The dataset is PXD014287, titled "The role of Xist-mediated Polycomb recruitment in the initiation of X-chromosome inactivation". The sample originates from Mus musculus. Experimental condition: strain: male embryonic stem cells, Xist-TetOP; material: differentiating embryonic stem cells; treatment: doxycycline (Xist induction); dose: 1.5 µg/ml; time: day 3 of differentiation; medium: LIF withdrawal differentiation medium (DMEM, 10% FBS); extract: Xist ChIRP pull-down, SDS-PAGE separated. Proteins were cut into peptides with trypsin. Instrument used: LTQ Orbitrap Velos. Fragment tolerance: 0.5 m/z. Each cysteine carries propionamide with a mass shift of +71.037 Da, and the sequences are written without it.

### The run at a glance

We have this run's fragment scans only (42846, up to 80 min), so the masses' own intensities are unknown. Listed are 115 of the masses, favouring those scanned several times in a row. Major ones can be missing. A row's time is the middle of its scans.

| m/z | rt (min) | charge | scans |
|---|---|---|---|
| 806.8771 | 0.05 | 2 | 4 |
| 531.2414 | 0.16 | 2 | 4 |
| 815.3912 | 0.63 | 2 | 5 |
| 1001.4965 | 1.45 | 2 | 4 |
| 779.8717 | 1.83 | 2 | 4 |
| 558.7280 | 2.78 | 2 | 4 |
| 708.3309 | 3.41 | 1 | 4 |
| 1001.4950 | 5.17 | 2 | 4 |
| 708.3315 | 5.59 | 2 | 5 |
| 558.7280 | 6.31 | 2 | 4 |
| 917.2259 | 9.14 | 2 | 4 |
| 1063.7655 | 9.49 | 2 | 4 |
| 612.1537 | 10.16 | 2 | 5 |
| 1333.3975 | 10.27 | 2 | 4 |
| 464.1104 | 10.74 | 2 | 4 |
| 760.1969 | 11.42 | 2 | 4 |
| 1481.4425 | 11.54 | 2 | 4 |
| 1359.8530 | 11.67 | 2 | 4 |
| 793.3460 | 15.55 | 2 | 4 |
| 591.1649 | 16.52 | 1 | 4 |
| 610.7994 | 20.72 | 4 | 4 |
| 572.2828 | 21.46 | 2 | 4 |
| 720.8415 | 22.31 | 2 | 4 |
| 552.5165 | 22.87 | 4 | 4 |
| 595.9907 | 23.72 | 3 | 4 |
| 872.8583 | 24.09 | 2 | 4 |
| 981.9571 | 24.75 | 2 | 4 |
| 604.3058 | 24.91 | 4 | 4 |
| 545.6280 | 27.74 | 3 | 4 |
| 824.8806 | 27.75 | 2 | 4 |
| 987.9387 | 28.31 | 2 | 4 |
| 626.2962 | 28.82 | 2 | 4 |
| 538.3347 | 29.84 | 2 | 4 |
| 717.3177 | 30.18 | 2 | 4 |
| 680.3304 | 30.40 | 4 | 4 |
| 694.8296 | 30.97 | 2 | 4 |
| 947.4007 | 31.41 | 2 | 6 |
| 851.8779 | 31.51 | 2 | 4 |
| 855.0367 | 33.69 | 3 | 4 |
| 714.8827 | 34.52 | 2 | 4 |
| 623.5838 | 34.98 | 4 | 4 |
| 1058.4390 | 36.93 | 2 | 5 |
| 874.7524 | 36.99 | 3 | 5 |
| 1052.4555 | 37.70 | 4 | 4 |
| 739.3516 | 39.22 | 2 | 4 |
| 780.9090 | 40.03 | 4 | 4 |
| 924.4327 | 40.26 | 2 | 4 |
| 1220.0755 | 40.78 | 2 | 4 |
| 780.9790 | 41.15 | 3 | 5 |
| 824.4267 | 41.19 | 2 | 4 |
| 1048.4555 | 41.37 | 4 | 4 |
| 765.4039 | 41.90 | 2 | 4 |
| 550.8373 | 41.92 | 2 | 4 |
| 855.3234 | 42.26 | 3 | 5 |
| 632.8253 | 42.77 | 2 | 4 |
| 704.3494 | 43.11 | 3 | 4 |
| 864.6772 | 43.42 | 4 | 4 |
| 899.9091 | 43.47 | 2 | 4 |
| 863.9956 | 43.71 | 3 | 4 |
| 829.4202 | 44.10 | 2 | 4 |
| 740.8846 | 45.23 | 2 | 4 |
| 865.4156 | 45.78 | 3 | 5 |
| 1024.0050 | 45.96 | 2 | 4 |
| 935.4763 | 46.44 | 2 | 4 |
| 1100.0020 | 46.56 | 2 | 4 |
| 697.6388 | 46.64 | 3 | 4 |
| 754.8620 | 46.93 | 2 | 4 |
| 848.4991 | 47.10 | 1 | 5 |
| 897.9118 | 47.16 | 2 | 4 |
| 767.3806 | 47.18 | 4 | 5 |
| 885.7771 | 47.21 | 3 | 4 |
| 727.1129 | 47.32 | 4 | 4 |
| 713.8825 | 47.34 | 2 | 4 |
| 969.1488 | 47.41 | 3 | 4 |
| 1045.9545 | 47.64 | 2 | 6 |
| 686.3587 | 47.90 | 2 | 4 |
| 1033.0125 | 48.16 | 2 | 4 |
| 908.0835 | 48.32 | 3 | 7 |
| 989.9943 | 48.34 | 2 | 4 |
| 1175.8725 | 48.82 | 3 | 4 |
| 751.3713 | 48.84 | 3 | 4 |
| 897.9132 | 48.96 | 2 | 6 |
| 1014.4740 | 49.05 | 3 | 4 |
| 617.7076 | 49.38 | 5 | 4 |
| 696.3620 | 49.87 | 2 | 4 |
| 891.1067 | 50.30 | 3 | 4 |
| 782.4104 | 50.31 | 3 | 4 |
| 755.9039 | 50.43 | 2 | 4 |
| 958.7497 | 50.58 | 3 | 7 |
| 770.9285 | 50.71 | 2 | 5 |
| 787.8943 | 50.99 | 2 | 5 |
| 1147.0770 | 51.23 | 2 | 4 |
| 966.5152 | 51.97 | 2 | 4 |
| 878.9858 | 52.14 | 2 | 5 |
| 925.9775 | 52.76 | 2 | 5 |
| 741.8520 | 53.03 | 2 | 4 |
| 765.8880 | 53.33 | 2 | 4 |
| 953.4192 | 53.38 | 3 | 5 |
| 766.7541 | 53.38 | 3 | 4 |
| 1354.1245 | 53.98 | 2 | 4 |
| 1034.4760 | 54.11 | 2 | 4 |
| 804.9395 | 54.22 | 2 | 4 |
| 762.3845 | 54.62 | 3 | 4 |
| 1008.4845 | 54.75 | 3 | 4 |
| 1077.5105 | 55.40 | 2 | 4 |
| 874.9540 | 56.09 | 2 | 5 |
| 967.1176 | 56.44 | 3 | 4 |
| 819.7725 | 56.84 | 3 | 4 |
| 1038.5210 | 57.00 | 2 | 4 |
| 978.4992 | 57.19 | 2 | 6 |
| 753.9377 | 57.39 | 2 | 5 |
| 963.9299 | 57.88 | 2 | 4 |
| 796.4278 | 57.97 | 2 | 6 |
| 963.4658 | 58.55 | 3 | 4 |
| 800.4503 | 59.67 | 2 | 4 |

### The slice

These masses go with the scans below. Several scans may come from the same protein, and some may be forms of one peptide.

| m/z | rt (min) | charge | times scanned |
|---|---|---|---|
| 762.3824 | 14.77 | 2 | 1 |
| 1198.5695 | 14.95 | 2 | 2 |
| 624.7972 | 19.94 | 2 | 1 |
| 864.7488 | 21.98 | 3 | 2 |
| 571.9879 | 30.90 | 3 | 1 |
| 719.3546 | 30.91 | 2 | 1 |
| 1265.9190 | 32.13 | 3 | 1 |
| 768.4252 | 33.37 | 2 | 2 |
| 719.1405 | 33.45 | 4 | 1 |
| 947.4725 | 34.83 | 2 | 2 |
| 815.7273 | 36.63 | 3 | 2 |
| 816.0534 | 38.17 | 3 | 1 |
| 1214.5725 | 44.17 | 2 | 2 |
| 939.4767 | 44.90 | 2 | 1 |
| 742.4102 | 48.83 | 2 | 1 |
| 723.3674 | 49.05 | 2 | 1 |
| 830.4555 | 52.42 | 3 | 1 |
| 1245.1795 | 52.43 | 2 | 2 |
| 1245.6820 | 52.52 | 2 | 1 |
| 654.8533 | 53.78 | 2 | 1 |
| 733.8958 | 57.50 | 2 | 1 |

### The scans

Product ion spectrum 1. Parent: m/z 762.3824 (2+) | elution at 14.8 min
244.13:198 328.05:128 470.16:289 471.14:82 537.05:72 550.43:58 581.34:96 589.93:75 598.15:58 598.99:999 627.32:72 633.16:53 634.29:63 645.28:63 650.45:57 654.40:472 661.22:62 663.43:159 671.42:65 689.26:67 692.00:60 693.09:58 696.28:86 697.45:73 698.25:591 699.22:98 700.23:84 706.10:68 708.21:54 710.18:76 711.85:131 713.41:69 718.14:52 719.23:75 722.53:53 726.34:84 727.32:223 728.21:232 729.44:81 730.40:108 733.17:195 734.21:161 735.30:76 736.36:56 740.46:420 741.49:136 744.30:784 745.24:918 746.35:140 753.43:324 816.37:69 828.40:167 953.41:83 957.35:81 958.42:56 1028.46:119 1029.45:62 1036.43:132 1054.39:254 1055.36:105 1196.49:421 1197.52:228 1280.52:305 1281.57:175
Peptide matches:
1. TPEPAAETKEPEPK | 99%
From: Msx2-interacting protein (Spen, Q62504)
Assignments: 244.13 = y2+ | 328.05 = b3+ | 470.16 = y4+ | 471.14 = y4+ isotope | 550.43 = y10++ | 598.99 = y11++ | 654.40 = y12-H2O++ | 663.43 = y12++ | 689.26 = b13++ | 696.28 = b7+ | 711.85 = y13++ | 727.32 = y6+ | 753.43 = precursor-H2O++ | 828.40 = y7+ | 957.35 = y8+ | 958.42 = y8+ isotope | 1028.46 = y9+ | 1029.45 = y9+ isotope | 1036.43 = b10-H2O+ | 1054.39 = b10+ | 1055.36 = b10+ isotope | 1196.49 = y11+ | 1197.52 = y11+ isotope | 1280.52 = b12+ | 1281.57 = b12+ isotope

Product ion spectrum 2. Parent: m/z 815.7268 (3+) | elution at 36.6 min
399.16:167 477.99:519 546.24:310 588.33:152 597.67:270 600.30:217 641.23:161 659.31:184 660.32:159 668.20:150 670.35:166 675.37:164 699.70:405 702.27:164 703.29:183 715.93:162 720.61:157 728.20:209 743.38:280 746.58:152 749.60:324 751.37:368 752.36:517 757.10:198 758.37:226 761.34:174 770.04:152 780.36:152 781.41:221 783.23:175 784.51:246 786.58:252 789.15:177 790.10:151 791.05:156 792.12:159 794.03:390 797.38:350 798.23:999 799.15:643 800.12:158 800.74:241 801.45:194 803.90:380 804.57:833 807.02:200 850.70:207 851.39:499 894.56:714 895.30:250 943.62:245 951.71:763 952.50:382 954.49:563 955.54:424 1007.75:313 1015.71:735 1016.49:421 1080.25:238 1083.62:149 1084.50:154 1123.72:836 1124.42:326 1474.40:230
Peptide matches:
1. QASEGANSTSDSVQEPVVLFHSR | 99%
From: Msx2-interacting protein (Spen, Q62504)
Assignments: 399.16 = y3+ | 477.99 = y8++ | 546.24 = y4+ | 641.23 = b7-NH3+ or y5-H2O+ | 659.31 = y5+ | 699.70 = y12++ | 720.61 = y20+++ | 728.20 = b8-NH3+ | 746.58 = b15++ | 749.60 = y21+++ | 757.10 = y13++ | 758.37 = y6+ | 800.74 = y14++ | 851.39 = y15++ | 894.56 = y16++ | 951.71 = y17++ | 954.49 = y8+ | 955.54 = y8+ isotope | 1015.71 = y19++ | 1080.25 = y20++ | 1083.62 = y9+ | 1123.72 = y21++

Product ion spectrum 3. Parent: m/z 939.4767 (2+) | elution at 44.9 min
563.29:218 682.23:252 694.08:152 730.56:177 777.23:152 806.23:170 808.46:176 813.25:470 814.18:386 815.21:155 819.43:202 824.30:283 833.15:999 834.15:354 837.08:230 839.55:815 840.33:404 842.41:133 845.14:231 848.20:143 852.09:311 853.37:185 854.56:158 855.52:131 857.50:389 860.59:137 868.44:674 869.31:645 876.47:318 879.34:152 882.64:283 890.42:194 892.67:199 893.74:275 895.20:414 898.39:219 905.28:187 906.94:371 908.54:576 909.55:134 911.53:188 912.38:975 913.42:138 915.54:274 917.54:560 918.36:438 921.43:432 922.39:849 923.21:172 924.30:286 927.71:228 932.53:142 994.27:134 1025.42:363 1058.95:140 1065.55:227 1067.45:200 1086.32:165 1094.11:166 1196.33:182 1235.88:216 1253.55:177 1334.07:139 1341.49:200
Peptide matches:
1. AAAPVQSEVLVMQSEYR | 99%
From: Msx2-interacting protein (Spen, Q62504)
Assignments: 682.23 = y5+ | 813.25 = y6+ | 833.15 = y14++ | 853.37 = b9+ | 868.44 = y15++ | 912.38 = y7+ | 913.42 = y7+ isotope | 1025.42 = y8+ | 1065.55 = b11+ | 1253.55 = y10+

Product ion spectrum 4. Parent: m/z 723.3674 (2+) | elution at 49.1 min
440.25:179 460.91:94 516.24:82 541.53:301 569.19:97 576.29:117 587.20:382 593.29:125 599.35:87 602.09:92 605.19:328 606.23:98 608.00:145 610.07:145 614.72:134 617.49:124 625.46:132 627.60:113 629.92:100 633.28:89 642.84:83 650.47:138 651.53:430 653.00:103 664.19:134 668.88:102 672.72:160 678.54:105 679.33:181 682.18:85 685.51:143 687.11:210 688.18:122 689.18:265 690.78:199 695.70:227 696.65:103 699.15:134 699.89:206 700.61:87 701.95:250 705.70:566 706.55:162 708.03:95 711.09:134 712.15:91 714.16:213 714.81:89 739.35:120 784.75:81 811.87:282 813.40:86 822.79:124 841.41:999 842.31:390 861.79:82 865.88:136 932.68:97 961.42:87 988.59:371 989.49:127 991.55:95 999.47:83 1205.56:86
Peptide matches:
1. SGPDTFPVEVLER | 90%
From: Msx2-interacting protein (Spen, Q62504)
Assignments: 440.25 = b5-H2O+ | 516.24 = y4+ | 587.20 = b6-H2O+ | 605.19 = b6+ | 606.23 = b6+ isotope | 651.53 = y11++ | 714.16 = precursor-H2O++ | 841.41 = y7+ | 842.31 = y7+ isotope | 988.59 = y8+ | 989.49 = y8+ isotope

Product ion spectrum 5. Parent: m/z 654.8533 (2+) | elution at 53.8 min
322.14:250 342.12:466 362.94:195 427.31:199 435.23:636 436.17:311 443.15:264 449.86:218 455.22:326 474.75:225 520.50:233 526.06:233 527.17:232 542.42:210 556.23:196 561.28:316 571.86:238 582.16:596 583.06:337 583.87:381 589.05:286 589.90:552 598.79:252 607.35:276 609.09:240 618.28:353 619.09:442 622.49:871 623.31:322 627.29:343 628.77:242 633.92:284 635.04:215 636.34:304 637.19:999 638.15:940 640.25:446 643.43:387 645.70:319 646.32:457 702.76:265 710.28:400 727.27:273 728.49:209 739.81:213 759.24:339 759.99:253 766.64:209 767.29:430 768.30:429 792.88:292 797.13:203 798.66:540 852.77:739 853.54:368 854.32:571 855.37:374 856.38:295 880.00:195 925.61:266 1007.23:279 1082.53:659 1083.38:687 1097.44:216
Peptide matches:
1. ILDLSNAFLM[+15.9949]R | 99%
From: Mitochondrial intermediate peptidase (Mipep, A6H611)
Assignments: 322.14 = y2+ | 342.12 = b3+ | 427.31 = a4+ | 435.23 = y3+ | 455.22 = b4+ | 582.16 = y4+ | 645.70 = precursor-H2O++ | 727.27 = b7+ | 767.29 = y6+ | 854.32 = y7+ | 855.37 = y7+ isotope | 1082.53 = y9+

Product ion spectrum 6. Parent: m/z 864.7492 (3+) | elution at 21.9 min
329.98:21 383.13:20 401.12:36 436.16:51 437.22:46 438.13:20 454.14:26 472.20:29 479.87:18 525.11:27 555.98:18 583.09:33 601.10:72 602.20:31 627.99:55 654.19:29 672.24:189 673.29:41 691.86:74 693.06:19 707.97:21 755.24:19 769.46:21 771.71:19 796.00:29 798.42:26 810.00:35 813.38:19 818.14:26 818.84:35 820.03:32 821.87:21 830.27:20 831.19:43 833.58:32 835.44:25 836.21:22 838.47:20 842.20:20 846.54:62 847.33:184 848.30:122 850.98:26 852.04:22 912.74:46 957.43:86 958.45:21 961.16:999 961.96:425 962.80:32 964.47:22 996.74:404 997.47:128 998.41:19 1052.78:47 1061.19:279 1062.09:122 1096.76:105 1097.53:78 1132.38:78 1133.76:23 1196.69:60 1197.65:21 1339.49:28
Peptide matches:
1. AEEAAEAPSPAGEKPAEPAPVSEETK | 90%
From: Msx2-interacting protein (Spen, Q62504)
Assignments: 329.98 = b3+ | 383.13 = b4-H2O+ | 401.12 = b4+ | 454.14 = b5-H2O+ | 472.20 = b5+ | 601.10 = b6+ | 602.20 = b6+ isotope | 654.19 = b7-H2O+ | 672.24 = b7+ | 673.29 = b7+ isotope | 691.86 = y13++ | 957.43 = y9+ | 958.45 = y9+ isotope | 961.16 = y19++ | 996.74 = y20++ | 1061.19 = y21++ | 1096.76 = y22++ | 1196.69 = y24++

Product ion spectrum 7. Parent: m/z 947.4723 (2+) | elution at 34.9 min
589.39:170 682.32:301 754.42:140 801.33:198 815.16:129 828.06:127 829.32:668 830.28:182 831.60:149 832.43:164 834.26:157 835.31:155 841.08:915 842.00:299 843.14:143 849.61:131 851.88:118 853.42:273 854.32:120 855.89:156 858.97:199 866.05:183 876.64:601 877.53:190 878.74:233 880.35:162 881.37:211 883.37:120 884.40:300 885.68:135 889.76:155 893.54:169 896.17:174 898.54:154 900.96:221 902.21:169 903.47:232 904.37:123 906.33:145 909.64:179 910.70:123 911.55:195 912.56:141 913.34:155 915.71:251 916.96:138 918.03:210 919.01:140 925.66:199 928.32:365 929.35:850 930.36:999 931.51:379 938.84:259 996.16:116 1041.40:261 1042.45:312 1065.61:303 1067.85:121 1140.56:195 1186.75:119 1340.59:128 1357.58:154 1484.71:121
Relative to scan 3, this peptide measures about 15.99 Da heavier. Recurring here: that scan's b9+, b11+ and y5+. Moved by the same mass, divided by the ion's charge: scan 3's y6+ to 829.32, y7+ to 928.32, y8+ to 1041.40, y14++ to 841.08, y15++ to 876.64.
Peptide matches:
1. AAAPVQSEVLVM[+15.9949]QSEYR | 99%
From: Msx2-interacting protein (Spen, Q62504)
Assignments: 682.32 = y5+ | 754.42 = b8+ | 829.32 = y6+ | 830.28 = y6+ isotope | 841.08 = y14++ | 853.42 = b9+ | 854.32 = b9+ isotope | 876.64 = y15++ | 928.32 = y7+ | 1041.40 = y8+ | 1065.61 = b11+ | 1140.56 = y9+ | 1340.59 = b13+ | 1484.71 = y12+

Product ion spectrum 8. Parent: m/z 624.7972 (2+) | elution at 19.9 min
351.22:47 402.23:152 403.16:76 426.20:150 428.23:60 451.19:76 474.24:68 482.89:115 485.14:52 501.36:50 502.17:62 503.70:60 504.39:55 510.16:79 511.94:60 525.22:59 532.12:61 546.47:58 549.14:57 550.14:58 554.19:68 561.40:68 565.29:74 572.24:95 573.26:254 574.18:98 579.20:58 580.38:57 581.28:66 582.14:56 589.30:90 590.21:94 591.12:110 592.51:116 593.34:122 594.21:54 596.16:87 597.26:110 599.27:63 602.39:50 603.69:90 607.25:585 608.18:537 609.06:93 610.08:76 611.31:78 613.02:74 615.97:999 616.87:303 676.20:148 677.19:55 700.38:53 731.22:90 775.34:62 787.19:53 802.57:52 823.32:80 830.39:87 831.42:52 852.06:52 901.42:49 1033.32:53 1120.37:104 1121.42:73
Peptide matches:
1. KSEESDFPPGR | 99%
From: Msx2-interacting protein (Spen, Q62504)
Assignments: 426.20 = y4+ | 474.24 = b4+ | 573.26 = y5+ | 574.18 = y5+ isotope | 615.97 = precursor-H2O++ | 676.20 = b6+ | 677.19 = b6+ isotope | 775.34 = y7+ | 823.32 = b7+ | 1033.32 = y9+ | 1120.37 = y10+ | 1121.42 = y10+ isotope

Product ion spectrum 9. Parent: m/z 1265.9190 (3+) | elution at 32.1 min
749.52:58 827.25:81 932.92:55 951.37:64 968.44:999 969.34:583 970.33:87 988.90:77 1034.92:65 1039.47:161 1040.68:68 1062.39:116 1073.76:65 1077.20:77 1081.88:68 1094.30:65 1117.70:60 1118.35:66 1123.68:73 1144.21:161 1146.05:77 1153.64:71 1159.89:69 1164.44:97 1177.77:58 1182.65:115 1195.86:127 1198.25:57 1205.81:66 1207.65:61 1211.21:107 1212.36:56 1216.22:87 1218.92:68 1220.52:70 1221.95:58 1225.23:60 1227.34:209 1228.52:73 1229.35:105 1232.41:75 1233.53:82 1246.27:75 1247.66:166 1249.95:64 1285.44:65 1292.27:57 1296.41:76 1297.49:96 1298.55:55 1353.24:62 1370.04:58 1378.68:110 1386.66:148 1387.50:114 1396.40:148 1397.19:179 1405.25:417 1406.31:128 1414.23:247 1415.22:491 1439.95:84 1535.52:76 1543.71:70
Peptide matches:
1. GSGSSPQLANNPADPDREAEEESASASTAPPEGTQLAR as its M+1 isotope | 90%
From: Msx2-interacting protein (Spen, Q62504)
Assignments: 932.92 = b19++ | 968.44 = y9+ | 969.34 = y9+ isotope | 1039.47 = y10+ | 1062.39 = b21++ | 1144.21 = y22++ | 1164.44 = b13-NH3+ | 1227.34 = y12+ | 1228.52 = y12+ isotope | 1249.95 = y24++ | 1296.41 = b14+ | 1378.68 = b28++ | 1405.25 = b29-H2O++ | 1414.23 = b29++ | 1543.71 = y16+

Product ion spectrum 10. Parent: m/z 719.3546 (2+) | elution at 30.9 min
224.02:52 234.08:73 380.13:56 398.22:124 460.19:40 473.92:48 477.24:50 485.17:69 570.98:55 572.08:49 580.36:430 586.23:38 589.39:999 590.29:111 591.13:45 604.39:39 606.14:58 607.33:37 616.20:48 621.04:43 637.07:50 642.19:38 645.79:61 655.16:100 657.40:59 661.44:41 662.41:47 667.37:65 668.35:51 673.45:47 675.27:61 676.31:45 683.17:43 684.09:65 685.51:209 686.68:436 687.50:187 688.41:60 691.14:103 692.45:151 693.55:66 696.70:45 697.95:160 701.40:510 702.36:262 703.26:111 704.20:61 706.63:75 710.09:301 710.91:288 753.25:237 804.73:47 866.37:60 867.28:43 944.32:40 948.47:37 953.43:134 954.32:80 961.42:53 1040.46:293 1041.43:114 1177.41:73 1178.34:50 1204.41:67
Peptide matches:
1. FLHSSIFEQDSK | 99%
From: Msx2-interacting protein (Spen, Q62504)
Assignments: 234.08 = y2+ | 380.13 = b3-H2O+ | 398.22 = b3+ | 460.19 = y4-NH3+ | 485.17 = b4+ | 580.36 = y10-H2O++ | 589.39 = y10++ | 606.14 = y5+ | 645.79 = y11++ | 667.37 = b6-H2O+ | 685.51 = b6+ | 710.09 = precursor-H2O++ | 753.25 = y6+ | 866.37 = y7+ | 953.43 = y8+ | 954.32 = y8+ isotope | 961.42 = b8+ | 1040.46 = y9+ | 1041.43 = y9+ isotope | 1177.41 = y10+ | 1178.34 = y10+ isotope | 1204.41 = b10+

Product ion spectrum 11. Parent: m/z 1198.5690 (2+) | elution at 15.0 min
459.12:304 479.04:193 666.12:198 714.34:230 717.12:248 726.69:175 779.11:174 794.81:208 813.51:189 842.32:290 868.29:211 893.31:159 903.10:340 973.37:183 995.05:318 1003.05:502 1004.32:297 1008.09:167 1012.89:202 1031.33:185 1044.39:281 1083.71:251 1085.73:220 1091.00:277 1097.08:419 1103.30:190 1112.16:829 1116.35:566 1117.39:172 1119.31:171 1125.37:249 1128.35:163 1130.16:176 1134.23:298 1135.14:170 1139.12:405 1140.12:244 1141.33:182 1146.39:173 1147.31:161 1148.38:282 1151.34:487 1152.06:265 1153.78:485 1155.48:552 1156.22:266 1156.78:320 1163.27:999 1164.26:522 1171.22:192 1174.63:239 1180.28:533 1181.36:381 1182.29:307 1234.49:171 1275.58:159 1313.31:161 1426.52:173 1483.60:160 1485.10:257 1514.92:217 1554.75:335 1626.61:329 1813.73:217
Peptide matches:
1. AAGQAADKEAGPAAASPQESESPQK | 90%
From: Msx2-interacting protein (Spen, Q62504)
Assignments: 459.12 = y4+ | 842.32 = b9+ | 1012.89 = b22++ | 1116.35 = y10+ | 1117.39 = y10+ isotope | 1163.27 = y24++ | 1426.52 = y14+ | 1483.60 = y15+ | 1554.75 = y16+

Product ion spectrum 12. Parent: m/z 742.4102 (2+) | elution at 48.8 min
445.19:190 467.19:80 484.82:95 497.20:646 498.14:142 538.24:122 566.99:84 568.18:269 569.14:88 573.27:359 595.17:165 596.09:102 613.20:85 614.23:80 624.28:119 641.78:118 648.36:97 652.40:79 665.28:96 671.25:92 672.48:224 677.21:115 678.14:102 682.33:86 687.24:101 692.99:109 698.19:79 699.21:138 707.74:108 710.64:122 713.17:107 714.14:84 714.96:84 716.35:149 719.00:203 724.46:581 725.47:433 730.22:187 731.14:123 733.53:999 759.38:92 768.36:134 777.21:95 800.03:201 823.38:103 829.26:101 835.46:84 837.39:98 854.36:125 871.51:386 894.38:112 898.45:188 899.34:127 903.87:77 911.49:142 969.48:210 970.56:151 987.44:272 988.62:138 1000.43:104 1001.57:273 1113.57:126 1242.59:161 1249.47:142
Peptide matches:
1. QIELEQAVQNIAK | 99%
From: Msx2-interacting protein (Spen, Q62504)
Assignments: 445.19 = y4+ | 467.19 = b4-NH3+ | 573.27 = y5+ | 613.20 = b5+ | 672.48 = y6+ | 733.53 = precursor-H2O++ | 871.51 = y8+ | 911.49 = b8+ | 1000.43 = y9+ | 1113.57 = y10+ | 1242.59 = y11+

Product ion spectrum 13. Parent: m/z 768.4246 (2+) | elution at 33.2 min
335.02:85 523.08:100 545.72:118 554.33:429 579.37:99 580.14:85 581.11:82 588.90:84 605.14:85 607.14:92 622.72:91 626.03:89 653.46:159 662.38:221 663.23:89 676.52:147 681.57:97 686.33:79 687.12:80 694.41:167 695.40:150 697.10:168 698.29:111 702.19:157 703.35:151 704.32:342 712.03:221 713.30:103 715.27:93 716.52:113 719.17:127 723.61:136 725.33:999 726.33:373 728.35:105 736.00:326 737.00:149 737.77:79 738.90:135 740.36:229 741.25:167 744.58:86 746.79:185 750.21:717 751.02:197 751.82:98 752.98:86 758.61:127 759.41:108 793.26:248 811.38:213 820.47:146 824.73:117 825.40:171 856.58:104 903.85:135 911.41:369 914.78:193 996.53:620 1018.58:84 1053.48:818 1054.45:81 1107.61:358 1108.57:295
Peptide matches:
1. LVSEPVSVPVEQPR | 90%
From: Msx2-interacting protein (Spen, Q62504)
Assignments: 554.33 = y10++ | 662.38 = y12++ | 694.41 = b7-H2O+ | 712.03 = y13++ | 725.33 = y6+ | 726.33 = y6+ isotope | 811.38 = b8+ | 911.41 = y8+ | 1107.61 = y10+ | 1108.57 = y10+ isotope

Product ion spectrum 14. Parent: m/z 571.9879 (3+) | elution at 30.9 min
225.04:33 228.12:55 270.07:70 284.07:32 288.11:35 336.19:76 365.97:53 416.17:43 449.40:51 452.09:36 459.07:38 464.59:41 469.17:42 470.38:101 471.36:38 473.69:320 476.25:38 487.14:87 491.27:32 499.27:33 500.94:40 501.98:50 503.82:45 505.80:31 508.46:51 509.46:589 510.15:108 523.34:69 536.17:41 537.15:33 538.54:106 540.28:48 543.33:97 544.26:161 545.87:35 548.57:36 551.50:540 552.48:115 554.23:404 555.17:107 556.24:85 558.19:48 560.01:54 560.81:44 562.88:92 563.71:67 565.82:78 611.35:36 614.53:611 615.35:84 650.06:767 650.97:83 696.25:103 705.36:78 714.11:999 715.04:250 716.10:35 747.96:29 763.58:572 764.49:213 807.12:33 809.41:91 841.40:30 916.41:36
Peptide matches:
1. TSVQAAAASVVEKPVTR | 99%
From: Msx2-interacting protein (Spen, Q62504)
Assignments: 288.11 = b3+ | 416.17 = b4+ | 470.38 = y14-H2O+++ or b5-NH3+ | 487.14 = b5+ | 509.46 = y15+++ | 538.54 = y16+++ | 540.28 = b6-H2O+ | 543.33 = y10++ | 558.19 = b6+ | 611.35 = b7-H2O+ | 614.53 = y12++ | 650.06 = y13++ | 714.11 = y14++ | 763.58 = y15++ | 807.12 = y16++

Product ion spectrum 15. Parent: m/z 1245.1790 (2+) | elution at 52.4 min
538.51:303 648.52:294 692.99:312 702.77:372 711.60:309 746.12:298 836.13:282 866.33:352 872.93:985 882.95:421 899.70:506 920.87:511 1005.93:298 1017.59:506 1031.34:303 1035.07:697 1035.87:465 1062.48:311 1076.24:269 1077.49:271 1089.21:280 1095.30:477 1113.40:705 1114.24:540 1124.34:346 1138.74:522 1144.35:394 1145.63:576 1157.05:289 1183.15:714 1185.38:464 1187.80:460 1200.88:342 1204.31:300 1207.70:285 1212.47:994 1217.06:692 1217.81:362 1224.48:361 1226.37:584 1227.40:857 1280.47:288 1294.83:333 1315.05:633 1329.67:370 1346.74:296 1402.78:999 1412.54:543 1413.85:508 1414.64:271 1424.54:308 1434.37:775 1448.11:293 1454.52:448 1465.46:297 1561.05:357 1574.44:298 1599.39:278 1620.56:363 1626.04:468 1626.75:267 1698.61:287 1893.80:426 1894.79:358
Peptide matches:
1. APVSAGLPAVTITVVTPEPASSAPEK | 90%
From: Msx2-interacting protein (Spen, Q62504)
Assignments: 746.12 = b9-H2O+ | 1077.49 = b12+ | 1113.40 = y11+ | 1114.24 = y11+ isotope | 1212.47 = y12+ | 1412.54 = y14+ | 1626.75 = y16+ | 1893.80 = y19+ | 1894.79 = y19+ isotope

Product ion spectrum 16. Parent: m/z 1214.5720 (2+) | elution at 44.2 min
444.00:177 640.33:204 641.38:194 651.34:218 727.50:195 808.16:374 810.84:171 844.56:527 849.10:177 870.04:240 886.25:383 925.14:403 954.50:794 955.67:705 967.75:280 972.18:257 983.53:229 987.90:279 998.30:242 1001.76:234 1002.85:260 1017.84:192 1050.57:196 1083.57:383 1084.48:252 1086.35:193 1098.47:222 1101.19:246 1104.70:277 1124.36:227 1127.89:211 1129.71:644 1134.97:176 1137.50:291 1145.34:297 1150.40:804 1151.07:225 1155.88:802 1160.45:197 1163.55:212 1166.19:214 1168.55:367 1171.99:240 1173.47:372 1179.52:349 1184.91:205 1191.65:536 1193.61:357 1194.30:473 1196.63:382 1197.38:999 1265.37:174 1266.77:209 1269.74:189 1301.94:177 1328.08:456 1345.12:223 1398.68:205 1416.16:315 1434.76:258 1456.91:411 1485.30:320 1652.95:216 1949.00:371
Peptide matches:
1. [-17.0265]-QASEGANSTSDSVQEPVVLFHSR | 60%
From: Msx2-interacting protein (Spen, Q62504), if the peptide is right
Assignments: 954.50 = y8+ | 1083.57 = y9+ | 1084.48 = y9+ isotope

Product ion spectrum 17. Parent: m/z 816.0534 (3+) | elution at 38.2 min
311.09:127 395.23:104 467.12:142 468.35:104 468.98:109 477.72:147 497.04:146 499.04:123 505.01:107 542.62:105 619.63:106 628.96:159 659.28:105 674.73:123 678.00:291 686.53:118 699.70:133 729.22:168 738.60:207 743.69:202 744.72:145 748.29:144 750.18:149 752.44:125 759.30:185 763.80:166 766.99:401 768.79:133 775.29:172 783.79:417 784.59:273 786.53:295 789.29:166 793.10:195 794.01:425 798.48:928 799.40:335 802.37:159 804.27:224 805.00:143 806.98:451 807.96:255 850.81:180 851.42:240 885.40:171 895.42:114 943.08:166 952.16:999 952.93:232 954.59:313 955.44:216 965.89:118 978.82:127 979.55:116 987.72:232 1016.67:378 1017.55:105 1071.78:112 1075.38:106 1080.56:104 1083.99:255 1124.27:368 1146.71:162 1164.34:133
Peptide matches:
1. QASEGANSTSDSVQ[+0.9840]EPVVLFHSR | 45%
2. QASEGAN[+0.9840]STSDSVQEPVVLFHSR | 40%
The peaks do not settle the modification site.
From: Msx2-interacting protein (Spen, Q62504)
Assignments, taking the likeliest candidate: 659.28 = y5+ | 851.42 = y15++ | 952.16 = y17++ | 954.59 = y8+ | 955.44 = y8+ isotope | 987.72 = y18++ | 1080.56 = y20++ | 1124.27 = y21++

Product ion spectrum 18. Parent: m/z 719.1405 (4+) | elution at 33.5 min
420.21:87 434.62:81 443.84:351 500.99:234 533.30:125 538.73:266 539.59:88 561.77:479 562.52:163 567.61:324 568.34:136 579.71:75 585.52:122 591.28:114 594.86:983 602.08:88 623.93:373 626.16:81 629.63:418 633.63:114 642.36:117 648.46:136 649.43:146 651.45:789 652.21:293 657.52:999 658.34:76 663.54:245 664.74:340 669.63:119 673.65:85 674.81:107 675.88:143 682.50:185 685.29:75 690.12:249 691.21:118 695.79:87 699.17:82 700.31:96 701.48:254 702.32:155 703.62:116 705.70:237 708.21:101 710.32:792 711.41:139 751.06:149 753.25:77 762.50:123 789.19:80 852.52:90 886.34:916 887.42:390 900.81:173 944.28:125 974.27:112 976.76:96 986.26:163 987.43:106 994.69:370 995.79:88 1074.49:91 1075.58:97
Peptide matches:
1. TDRPSLEKPEPIHLSVSTPVTQGGTVK | 90%
From: Msx2-interacting protein (Spen, Q62504)
Assignments: 443.84 = y9++ | 682.50 = b12++ | 751.06 = b13++ | 886.34 = y9+ | 887.42 = y9+ isotope | 900.81 = b16++ | 944.28 = b17++ | 974.27 = y19++ | 994.69 = b18++ | 1074.49 = y11+

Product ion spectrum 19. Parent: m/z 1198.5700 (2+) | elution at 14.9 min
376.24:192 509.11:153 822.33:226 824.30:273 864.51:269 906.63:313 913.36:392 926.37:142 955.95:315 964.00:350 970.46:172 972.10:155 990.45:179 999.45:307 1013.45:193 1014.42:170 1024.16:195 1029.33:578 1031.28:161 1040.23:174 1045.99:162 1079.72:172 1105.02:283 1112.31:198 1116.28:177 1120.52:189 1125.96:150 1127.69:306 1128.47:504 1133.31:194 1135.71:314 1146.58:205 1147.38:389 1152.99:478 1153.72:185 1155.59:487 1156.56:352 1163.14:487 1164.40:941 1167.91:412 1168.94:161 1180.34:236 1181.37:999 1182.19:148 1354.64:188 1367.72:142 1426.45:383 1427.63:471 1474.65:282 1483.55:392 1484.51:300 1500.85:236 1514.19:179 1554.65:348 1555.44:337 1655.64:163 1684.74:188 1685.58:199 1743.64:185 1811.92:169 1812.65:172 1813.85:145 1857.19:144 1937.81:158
The same precursor as scan 11 and at about the same time. Recurring here: scan 11's y10+, y14+, y15+, y16+ and y24++.
Peptide matches:
1. AAGQAADKEAGPAAASPQESESPQK | 99%
From: Msx2-interacting protein (Spen, Q62504)
Assignments: 824.30 = b9-H2O+ | 906.63 = y18++ | 913.36 = b10+ | 964.00 = y19++ | 970.46 = b11+ | 990.45 = y20-H2O++ | 999.45 = y20++ | 1029.33 = y9+ | 1116.28 = y10+ | 1127.69 = y23++ | 1163.14 = y24++ | 1426.45 = y14+ | 1483.55 = y15+ | 1484.51 = y15+ isotope | 1554.65 = y16+ | 1811.92 = y18+ | 1937.81 = b21+

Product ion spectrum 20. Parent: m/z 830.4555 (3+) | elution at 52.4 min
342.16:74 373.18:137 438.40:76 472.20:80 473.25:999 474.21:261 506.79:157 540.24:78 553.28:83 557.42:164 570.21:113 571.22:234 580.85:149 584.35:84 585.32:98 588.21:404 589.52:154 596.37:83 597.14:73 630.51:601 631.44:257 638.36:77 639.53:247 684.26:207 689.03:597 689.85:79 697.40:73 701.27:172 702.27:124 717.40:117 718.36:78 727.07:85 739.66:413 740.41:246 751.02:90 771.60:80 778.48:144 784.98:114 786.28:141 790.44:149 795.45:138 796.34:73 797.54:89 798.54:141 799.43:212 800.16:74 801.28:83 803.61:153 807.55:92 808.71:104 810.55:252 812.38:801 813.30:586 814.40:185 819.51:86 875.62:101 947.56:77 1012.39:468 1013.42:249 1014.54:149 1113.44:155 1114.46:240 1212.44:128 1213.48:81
Peptide matches:
1. APVSAGLPAVTITVVTPEPASSAPEK | 90%
From: Msx2-interacting protein (Spen, Q62504)
Assignments: 373.18 = y3+ | 506.79 = y10++ | 557.42 = y11++ | 580.85 = b13-H2O++ | 596.37 = b7+ | 630.51 = b14-H2O++ | 639.53 = b14++ | 689.03 = b15++ or y7+ | 739.66 = b16++ | 786.28 = y8+ | 947.56 = y19++ | 1012.39 = y10+ | 1013.42 = y10+ isotope | 1113.44 = y11+ | 1212.44 = y12+ | 1213.48 = y12+ isotope

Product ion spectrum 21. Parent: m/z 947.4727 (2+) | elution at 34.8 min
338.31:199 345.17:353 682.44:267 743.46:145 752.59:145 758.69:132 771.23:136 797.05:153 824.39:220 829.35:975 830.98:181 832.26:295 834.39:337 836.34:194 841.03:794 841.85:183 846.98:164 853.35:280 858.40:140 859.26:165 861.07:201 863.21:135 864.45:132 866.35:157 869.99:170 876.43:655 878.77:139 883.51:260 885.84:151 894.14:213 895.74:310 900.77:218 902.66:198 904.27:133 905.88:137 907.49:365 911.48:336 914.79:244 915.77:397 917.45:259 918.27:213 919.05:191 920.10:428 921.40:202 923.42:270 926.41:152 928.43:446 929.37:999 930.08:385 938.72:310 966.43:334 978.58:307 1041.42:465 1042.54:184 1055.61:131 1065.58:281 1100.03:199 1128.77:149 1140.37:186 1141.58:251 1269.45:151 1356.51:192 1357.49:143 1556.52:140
Same precursor as scan 7 and at about the same time. Shared peaks include scan 7's b11+, y5+, y6+, y7+, y8+, y9+, y14++ and y15++.
Peptide matches:
1. AAAPVQSEVLVM[+15.9949]QSEYR | 99%
From: Msx2-interacting protein (Spen, Q62504)
Assignments: 338.31 = y2+ | 682.44 = y5+ | 829.35 = y6+ | 836.34 = b9-NH3+ | 841.03 = y14++ | 853.35 = b9+ | 876.43 = y15++ | 928.43 = y7+ | 938.72 = precursor-H2O++ | 966.43 = b10+ | 1041.42 = y8+ | 1042.54 = y8+ isotope | 1065.58 = b11+ | 1140.37 = y9+ | 1269.45 = y10+ | 1356.51 = y11+ | 1357.49 = y11+ isotope

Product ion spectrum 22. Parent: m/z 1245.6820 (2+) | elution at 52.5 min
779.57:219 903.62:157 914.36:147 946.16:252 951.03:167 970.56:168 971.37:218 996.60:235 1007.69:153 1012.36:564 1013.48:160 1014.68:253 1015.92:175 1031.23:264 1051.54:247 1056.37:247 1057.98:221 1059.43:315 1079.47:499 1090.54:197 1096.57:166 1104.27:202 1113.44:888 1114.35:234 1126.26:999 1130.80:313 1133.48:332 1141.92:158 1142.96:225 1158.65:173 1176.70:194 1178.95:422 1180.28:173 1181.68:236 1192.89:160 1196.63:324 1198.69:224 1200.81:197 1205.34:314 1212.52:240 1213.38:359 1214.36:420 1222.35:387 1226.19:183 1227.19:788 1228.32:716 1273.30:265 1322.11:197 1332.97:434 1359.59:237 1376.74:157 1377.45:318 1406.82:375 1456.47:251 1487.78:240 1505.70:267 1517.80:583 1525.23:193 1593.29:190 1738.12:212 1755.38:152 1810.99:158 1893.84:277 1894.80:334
Peptide matches:
1. APVSAGLPAVTITVVTPEPASSAPEK as its M+1 isotope | 45%
From: Msx2-interacting protein (Spen, Q62504), if the peptide is right
Assignments: 1012.36 = y10+ | 1013.48 = y10+ isotope | 1059.43 = b12-H2O+ | 1113.44 = y11+ | 1114.35 = y11+ isotope | 1212.52 = y12+ | 1376.74 = b15+ | 1893.84 = y19+ | 1894.80 = y19+ isotope

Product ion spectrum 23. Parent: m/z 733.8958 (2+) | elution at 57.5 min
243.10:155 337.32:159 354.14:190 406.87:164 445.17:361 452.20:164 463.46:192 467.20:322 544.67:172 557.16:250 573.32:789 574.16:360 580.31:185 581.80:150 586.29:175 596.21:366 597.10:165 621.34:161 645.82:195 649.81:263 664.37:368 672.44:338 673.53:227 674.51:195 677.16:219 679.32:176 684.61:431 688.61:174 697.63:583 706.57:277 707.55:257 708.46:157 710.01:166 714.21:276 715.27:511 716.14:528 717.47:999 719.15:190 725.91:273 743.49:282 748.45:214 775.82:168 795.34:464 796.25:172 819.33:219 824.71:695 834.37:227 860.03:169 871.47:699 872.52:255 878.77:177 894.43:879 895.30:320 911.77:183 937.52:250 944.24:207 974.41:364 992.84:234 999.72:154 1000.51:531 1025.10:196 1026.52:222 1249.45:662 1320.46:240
Compared with scan 12, this peptide measures about 17.03 Da lighter. The peaks in common include scan 12's y4+, y5+, y6+, y8+ and y9+. Moved by the same mass: scan 12's b5+ to 596.21, b8+ to 894.43.
Peptide matches:
1. [-17.0265]-QIELEQAVQNIAK | 99%
From: Msx2-interacting protein (Spen, Q62504)
Assignments: 354.14 = b3+ | 445.17 = y4+ | 467.20 = b4+ | 573.32 = y5+ | 574.16 = y5+ isotope | 596.21 = b5+ | 597.10 = b5+ isotope | 672.44 = y6+ | 743.49 = y7+ | 795.34 = b7+ | 796.25 = b7+ isotope | 871.47 = y8+ | 872.52 = y8+ isotope | 894.43 = b8+ | 895.30 = b8+ isotope | 1000.51 = y9+

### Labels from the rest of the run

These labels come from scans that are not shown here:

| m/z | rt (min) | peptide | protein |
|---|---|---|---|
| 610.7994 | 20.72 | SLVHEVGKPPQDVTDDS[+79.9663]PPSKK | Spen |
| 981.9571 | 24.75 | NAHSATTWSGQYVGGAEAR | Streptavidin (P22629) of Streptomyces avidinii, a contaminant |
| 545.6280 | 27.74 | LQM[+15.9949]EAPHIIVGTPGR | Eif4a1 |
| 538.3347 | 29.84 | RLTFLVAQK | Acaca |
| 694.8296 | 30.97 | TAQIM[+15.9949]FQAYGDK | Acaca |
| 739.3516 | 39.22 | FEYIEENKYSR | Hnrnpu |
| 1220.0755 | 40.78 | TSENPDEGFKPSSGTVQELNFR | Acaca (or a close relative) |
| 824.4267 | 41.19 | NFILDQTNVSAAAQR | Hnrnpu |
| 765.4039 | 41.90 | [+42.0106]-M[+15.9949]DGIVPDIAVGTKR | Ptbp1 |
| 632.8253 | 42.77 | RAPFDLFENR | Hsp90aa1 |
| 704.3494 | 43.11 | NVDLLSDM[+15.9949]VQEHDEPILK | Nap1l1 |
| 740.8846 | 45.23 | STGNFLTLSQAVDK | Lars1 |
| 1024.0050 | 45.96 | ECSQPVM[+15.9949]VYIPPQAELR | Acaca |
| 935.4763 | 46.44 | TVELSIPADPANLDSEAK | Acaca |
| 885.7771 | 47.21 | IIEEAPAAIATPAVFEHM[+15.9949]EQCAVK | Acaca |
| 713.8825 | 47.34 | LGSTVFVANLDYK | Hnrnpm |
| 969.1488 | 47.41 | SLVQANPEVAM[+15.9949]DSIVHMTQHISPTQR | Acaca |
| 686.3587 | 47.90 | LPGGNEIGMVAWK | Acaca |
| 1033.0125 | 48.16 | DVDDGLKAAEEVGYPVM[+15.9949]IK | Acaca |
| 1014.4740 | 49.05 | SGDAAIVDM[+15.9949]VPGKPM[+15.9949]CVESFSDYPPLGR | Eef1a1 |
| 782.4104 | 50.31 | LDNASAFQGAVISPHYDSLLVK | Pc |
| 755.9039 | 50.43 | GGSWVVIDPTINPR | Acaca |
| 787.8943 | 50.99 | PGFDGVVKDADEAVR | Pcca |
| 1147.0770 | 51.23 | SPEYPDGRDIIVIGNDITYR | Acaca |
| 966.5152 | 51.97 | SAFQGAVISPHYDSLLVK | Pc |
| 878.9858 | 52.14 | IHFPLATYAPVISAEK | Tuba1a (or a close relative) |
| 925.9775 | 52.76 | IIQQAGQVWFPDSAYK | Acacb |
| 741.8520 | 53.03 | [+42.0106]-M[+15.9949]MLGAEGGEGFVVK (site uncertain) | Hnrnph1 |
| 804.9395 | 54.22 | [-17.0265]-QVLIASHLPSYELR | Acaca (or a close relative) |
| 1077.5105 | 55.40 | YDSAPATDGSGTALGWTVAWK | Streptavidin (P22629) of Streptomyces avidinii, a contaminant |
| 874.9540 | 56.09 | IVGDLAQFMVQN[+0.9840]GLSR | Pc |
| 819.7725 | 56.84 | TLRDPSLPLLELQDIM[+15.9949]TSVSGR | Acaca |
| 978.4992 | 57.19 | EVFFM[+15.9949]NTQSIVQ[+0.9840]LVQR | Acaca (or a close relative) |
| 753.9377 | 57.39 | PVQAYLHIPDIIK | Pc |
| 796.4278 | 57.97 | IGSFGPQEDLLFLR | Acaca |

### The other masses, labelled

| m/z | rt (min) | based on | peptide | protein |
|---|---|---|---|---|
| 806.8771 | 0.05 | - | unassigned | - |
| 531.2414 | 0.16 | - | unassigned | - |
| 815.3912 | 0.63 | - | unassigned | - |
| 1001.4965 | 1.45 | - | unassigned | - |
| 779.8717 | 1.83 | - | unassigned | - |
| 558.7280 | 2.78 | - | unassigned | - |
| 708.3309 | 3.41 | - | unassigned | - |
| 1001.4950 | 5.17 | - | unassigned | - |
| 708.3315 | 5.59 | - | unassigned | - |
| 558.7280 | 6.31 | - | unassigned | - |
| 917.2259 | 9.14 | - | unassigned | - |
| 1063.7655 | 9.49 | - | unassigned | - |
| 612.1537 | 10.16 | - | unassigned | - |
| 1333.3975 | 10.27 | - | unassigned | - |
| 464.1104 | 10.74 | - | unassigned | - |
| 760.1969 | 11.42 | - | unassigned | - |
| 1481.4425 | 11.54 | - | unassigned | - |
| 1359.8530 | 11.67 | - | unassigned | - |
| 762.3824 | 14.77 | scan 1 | TPEPAAETKEPEPK | Spen |
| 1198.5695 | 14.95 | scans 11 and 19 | AAGQAADKEAGPAAASPQESESPQK | Spen |
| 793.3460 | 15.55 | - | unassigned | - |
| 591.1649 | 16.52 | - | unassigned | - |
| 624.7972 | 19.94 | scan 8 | KSEESDFPPGR | Spen |
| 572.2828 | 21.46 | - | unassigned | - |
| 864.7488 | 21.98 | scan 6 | AEEAAEAPSPAGEKPAEPAPVSEETK | Spen |
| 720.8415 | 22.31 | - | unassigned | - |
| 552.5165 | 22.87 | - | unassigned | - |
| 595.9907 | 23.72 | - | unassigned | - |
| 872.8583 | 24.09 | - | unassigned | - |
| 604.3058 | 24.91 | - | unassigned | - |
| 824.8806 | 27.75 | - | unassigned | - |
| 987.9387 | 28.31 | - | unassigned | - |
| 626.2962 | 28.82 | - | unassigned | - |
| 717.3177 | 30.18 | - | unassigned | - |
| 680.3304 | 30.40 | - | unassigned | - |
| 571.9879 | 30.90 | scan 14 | TSVQAAAASVVEKPVTR | Spen |
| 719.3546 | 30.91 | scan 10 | FLHSSIFEQDSK | Spen |
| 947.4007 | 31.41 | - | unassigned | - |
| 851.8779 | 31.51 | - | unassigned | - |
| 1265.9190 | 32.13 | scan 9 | GSGSSPQLANNPADPDREAEEESASASTAPPEGTQLAR as its M+1 isotope | Spen |
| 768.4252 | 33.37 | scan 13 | LVSEPVSVPVEQPR | Spen |
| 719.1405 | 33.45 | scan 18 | TDRPSLEKPEPIHLSVSTPVTQGGTVK | Spen |
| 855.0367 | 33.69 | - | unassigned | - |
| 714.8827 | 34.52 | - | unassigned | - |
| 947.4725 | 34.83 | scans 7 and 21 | AAAPVQSEVLVM[+15.9949]QSEYR | Spen |
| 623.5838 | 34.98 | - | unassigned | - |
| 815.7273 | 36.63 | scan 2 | QASEGANSTSDSVQEPVVLFHSR | Spen |
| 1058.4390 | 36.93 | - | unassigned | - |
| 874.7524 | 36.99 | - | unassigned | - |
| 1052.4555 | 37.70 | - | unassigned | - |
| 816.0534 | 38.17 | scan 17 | QASEGANSTSDSVQ[+0.9840]EPVVLFHSR (site uncertain) | Spen |
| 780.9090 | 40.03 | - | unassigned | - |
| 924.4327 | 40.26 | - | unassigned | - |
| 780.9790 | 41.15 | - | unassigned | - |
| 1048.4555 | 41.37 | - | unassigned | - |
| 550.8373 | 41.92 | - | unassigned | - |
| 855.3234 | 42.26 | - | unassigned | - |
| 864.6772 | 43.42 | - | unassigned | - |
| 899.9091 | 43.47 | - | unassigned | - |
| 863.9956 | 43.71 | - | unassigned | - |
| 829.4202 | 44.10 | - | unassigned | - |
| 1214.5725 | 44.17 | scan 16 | [-17.0265]-QASEGANSTSDSVQEPVVLFHSR (uncertain) | Spen, if the peptide is right |
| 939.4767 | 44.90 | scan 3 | AAAPVQSEVLVMQSEYR | Spen |
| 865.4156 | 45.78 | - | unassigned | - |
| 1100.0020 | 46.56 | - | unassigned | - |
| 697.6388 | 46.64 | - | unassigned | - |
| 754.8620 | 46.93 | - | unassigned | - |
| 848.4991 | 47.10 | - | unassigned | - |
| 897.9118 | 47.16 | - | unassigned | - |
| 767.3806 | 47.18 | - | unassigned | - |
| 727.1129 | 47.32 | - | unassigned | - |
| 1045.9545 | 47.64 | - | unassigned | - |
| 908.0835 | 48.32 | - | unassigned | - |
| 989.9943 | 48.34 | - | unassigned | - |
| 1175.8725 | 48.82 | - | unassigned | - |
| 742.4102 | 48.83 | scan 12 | QIELEQAVQNIAK | Spen |
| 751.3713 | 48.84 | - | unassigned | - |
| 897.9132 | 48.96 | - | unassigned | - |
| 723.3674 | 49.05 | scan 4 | SGPDTFPVEVLER | Spen |
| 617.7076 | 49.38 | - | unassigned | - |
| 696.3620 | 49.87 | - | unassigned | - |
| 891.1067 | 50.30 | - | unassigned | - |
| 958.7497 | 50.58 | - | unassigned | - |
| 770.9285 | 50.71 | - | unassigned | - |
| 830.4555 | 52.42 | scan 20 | APVSAGLPAVTITVVTPEPASSAPEK | Spen |
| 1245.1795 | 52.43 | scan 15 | APVSAGLPAVTITVVTPEPASSAPEK | Spen |
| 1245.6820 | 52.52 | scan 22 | APVSAGLPAVTITVVTPEPASSAPEK as its M+1 isotope (only a guess) | Spen, if the peptide is right |
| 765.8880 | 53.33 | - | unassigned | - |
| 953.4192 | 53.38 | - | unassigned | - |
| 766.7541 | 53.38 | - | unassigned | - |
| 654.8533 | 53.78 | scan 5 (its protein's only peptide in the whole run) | ILDLSNAFLM[+15.9949]R | Mipep (rests on one peptide) |
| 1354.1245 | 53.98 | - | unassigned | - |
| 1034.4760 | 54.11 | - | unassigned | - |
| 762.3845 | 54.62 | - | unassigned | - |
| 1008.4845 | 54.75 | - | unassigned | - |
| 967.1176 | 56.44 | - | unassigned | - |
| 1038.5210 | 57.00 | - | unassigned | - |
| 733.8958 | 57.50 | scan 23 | [-17.0265]-QIELEQAVQNIAK | Spen |
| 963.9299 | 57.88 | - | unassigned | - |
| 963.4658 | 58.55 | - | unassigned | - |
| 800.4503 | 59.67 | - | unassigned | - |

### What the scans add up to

- Scans 1, 2, 3, 4, 6, 7, 8, 9, 10, 11, 12, 13, 14, 15, 17, 18, 19, 20, 21 and 23: 14 peptides of Msx2-interacting protein (Spen, Q62504). These scans cover residues 1545-1556, 1564-1574, 1579-1601, 1634-1713, 1844-1860, 2065-2077, 2113-2188, 2879-2905 and 3144-3160 of its 3644 residues. Scans 16 and 22 may belong here too.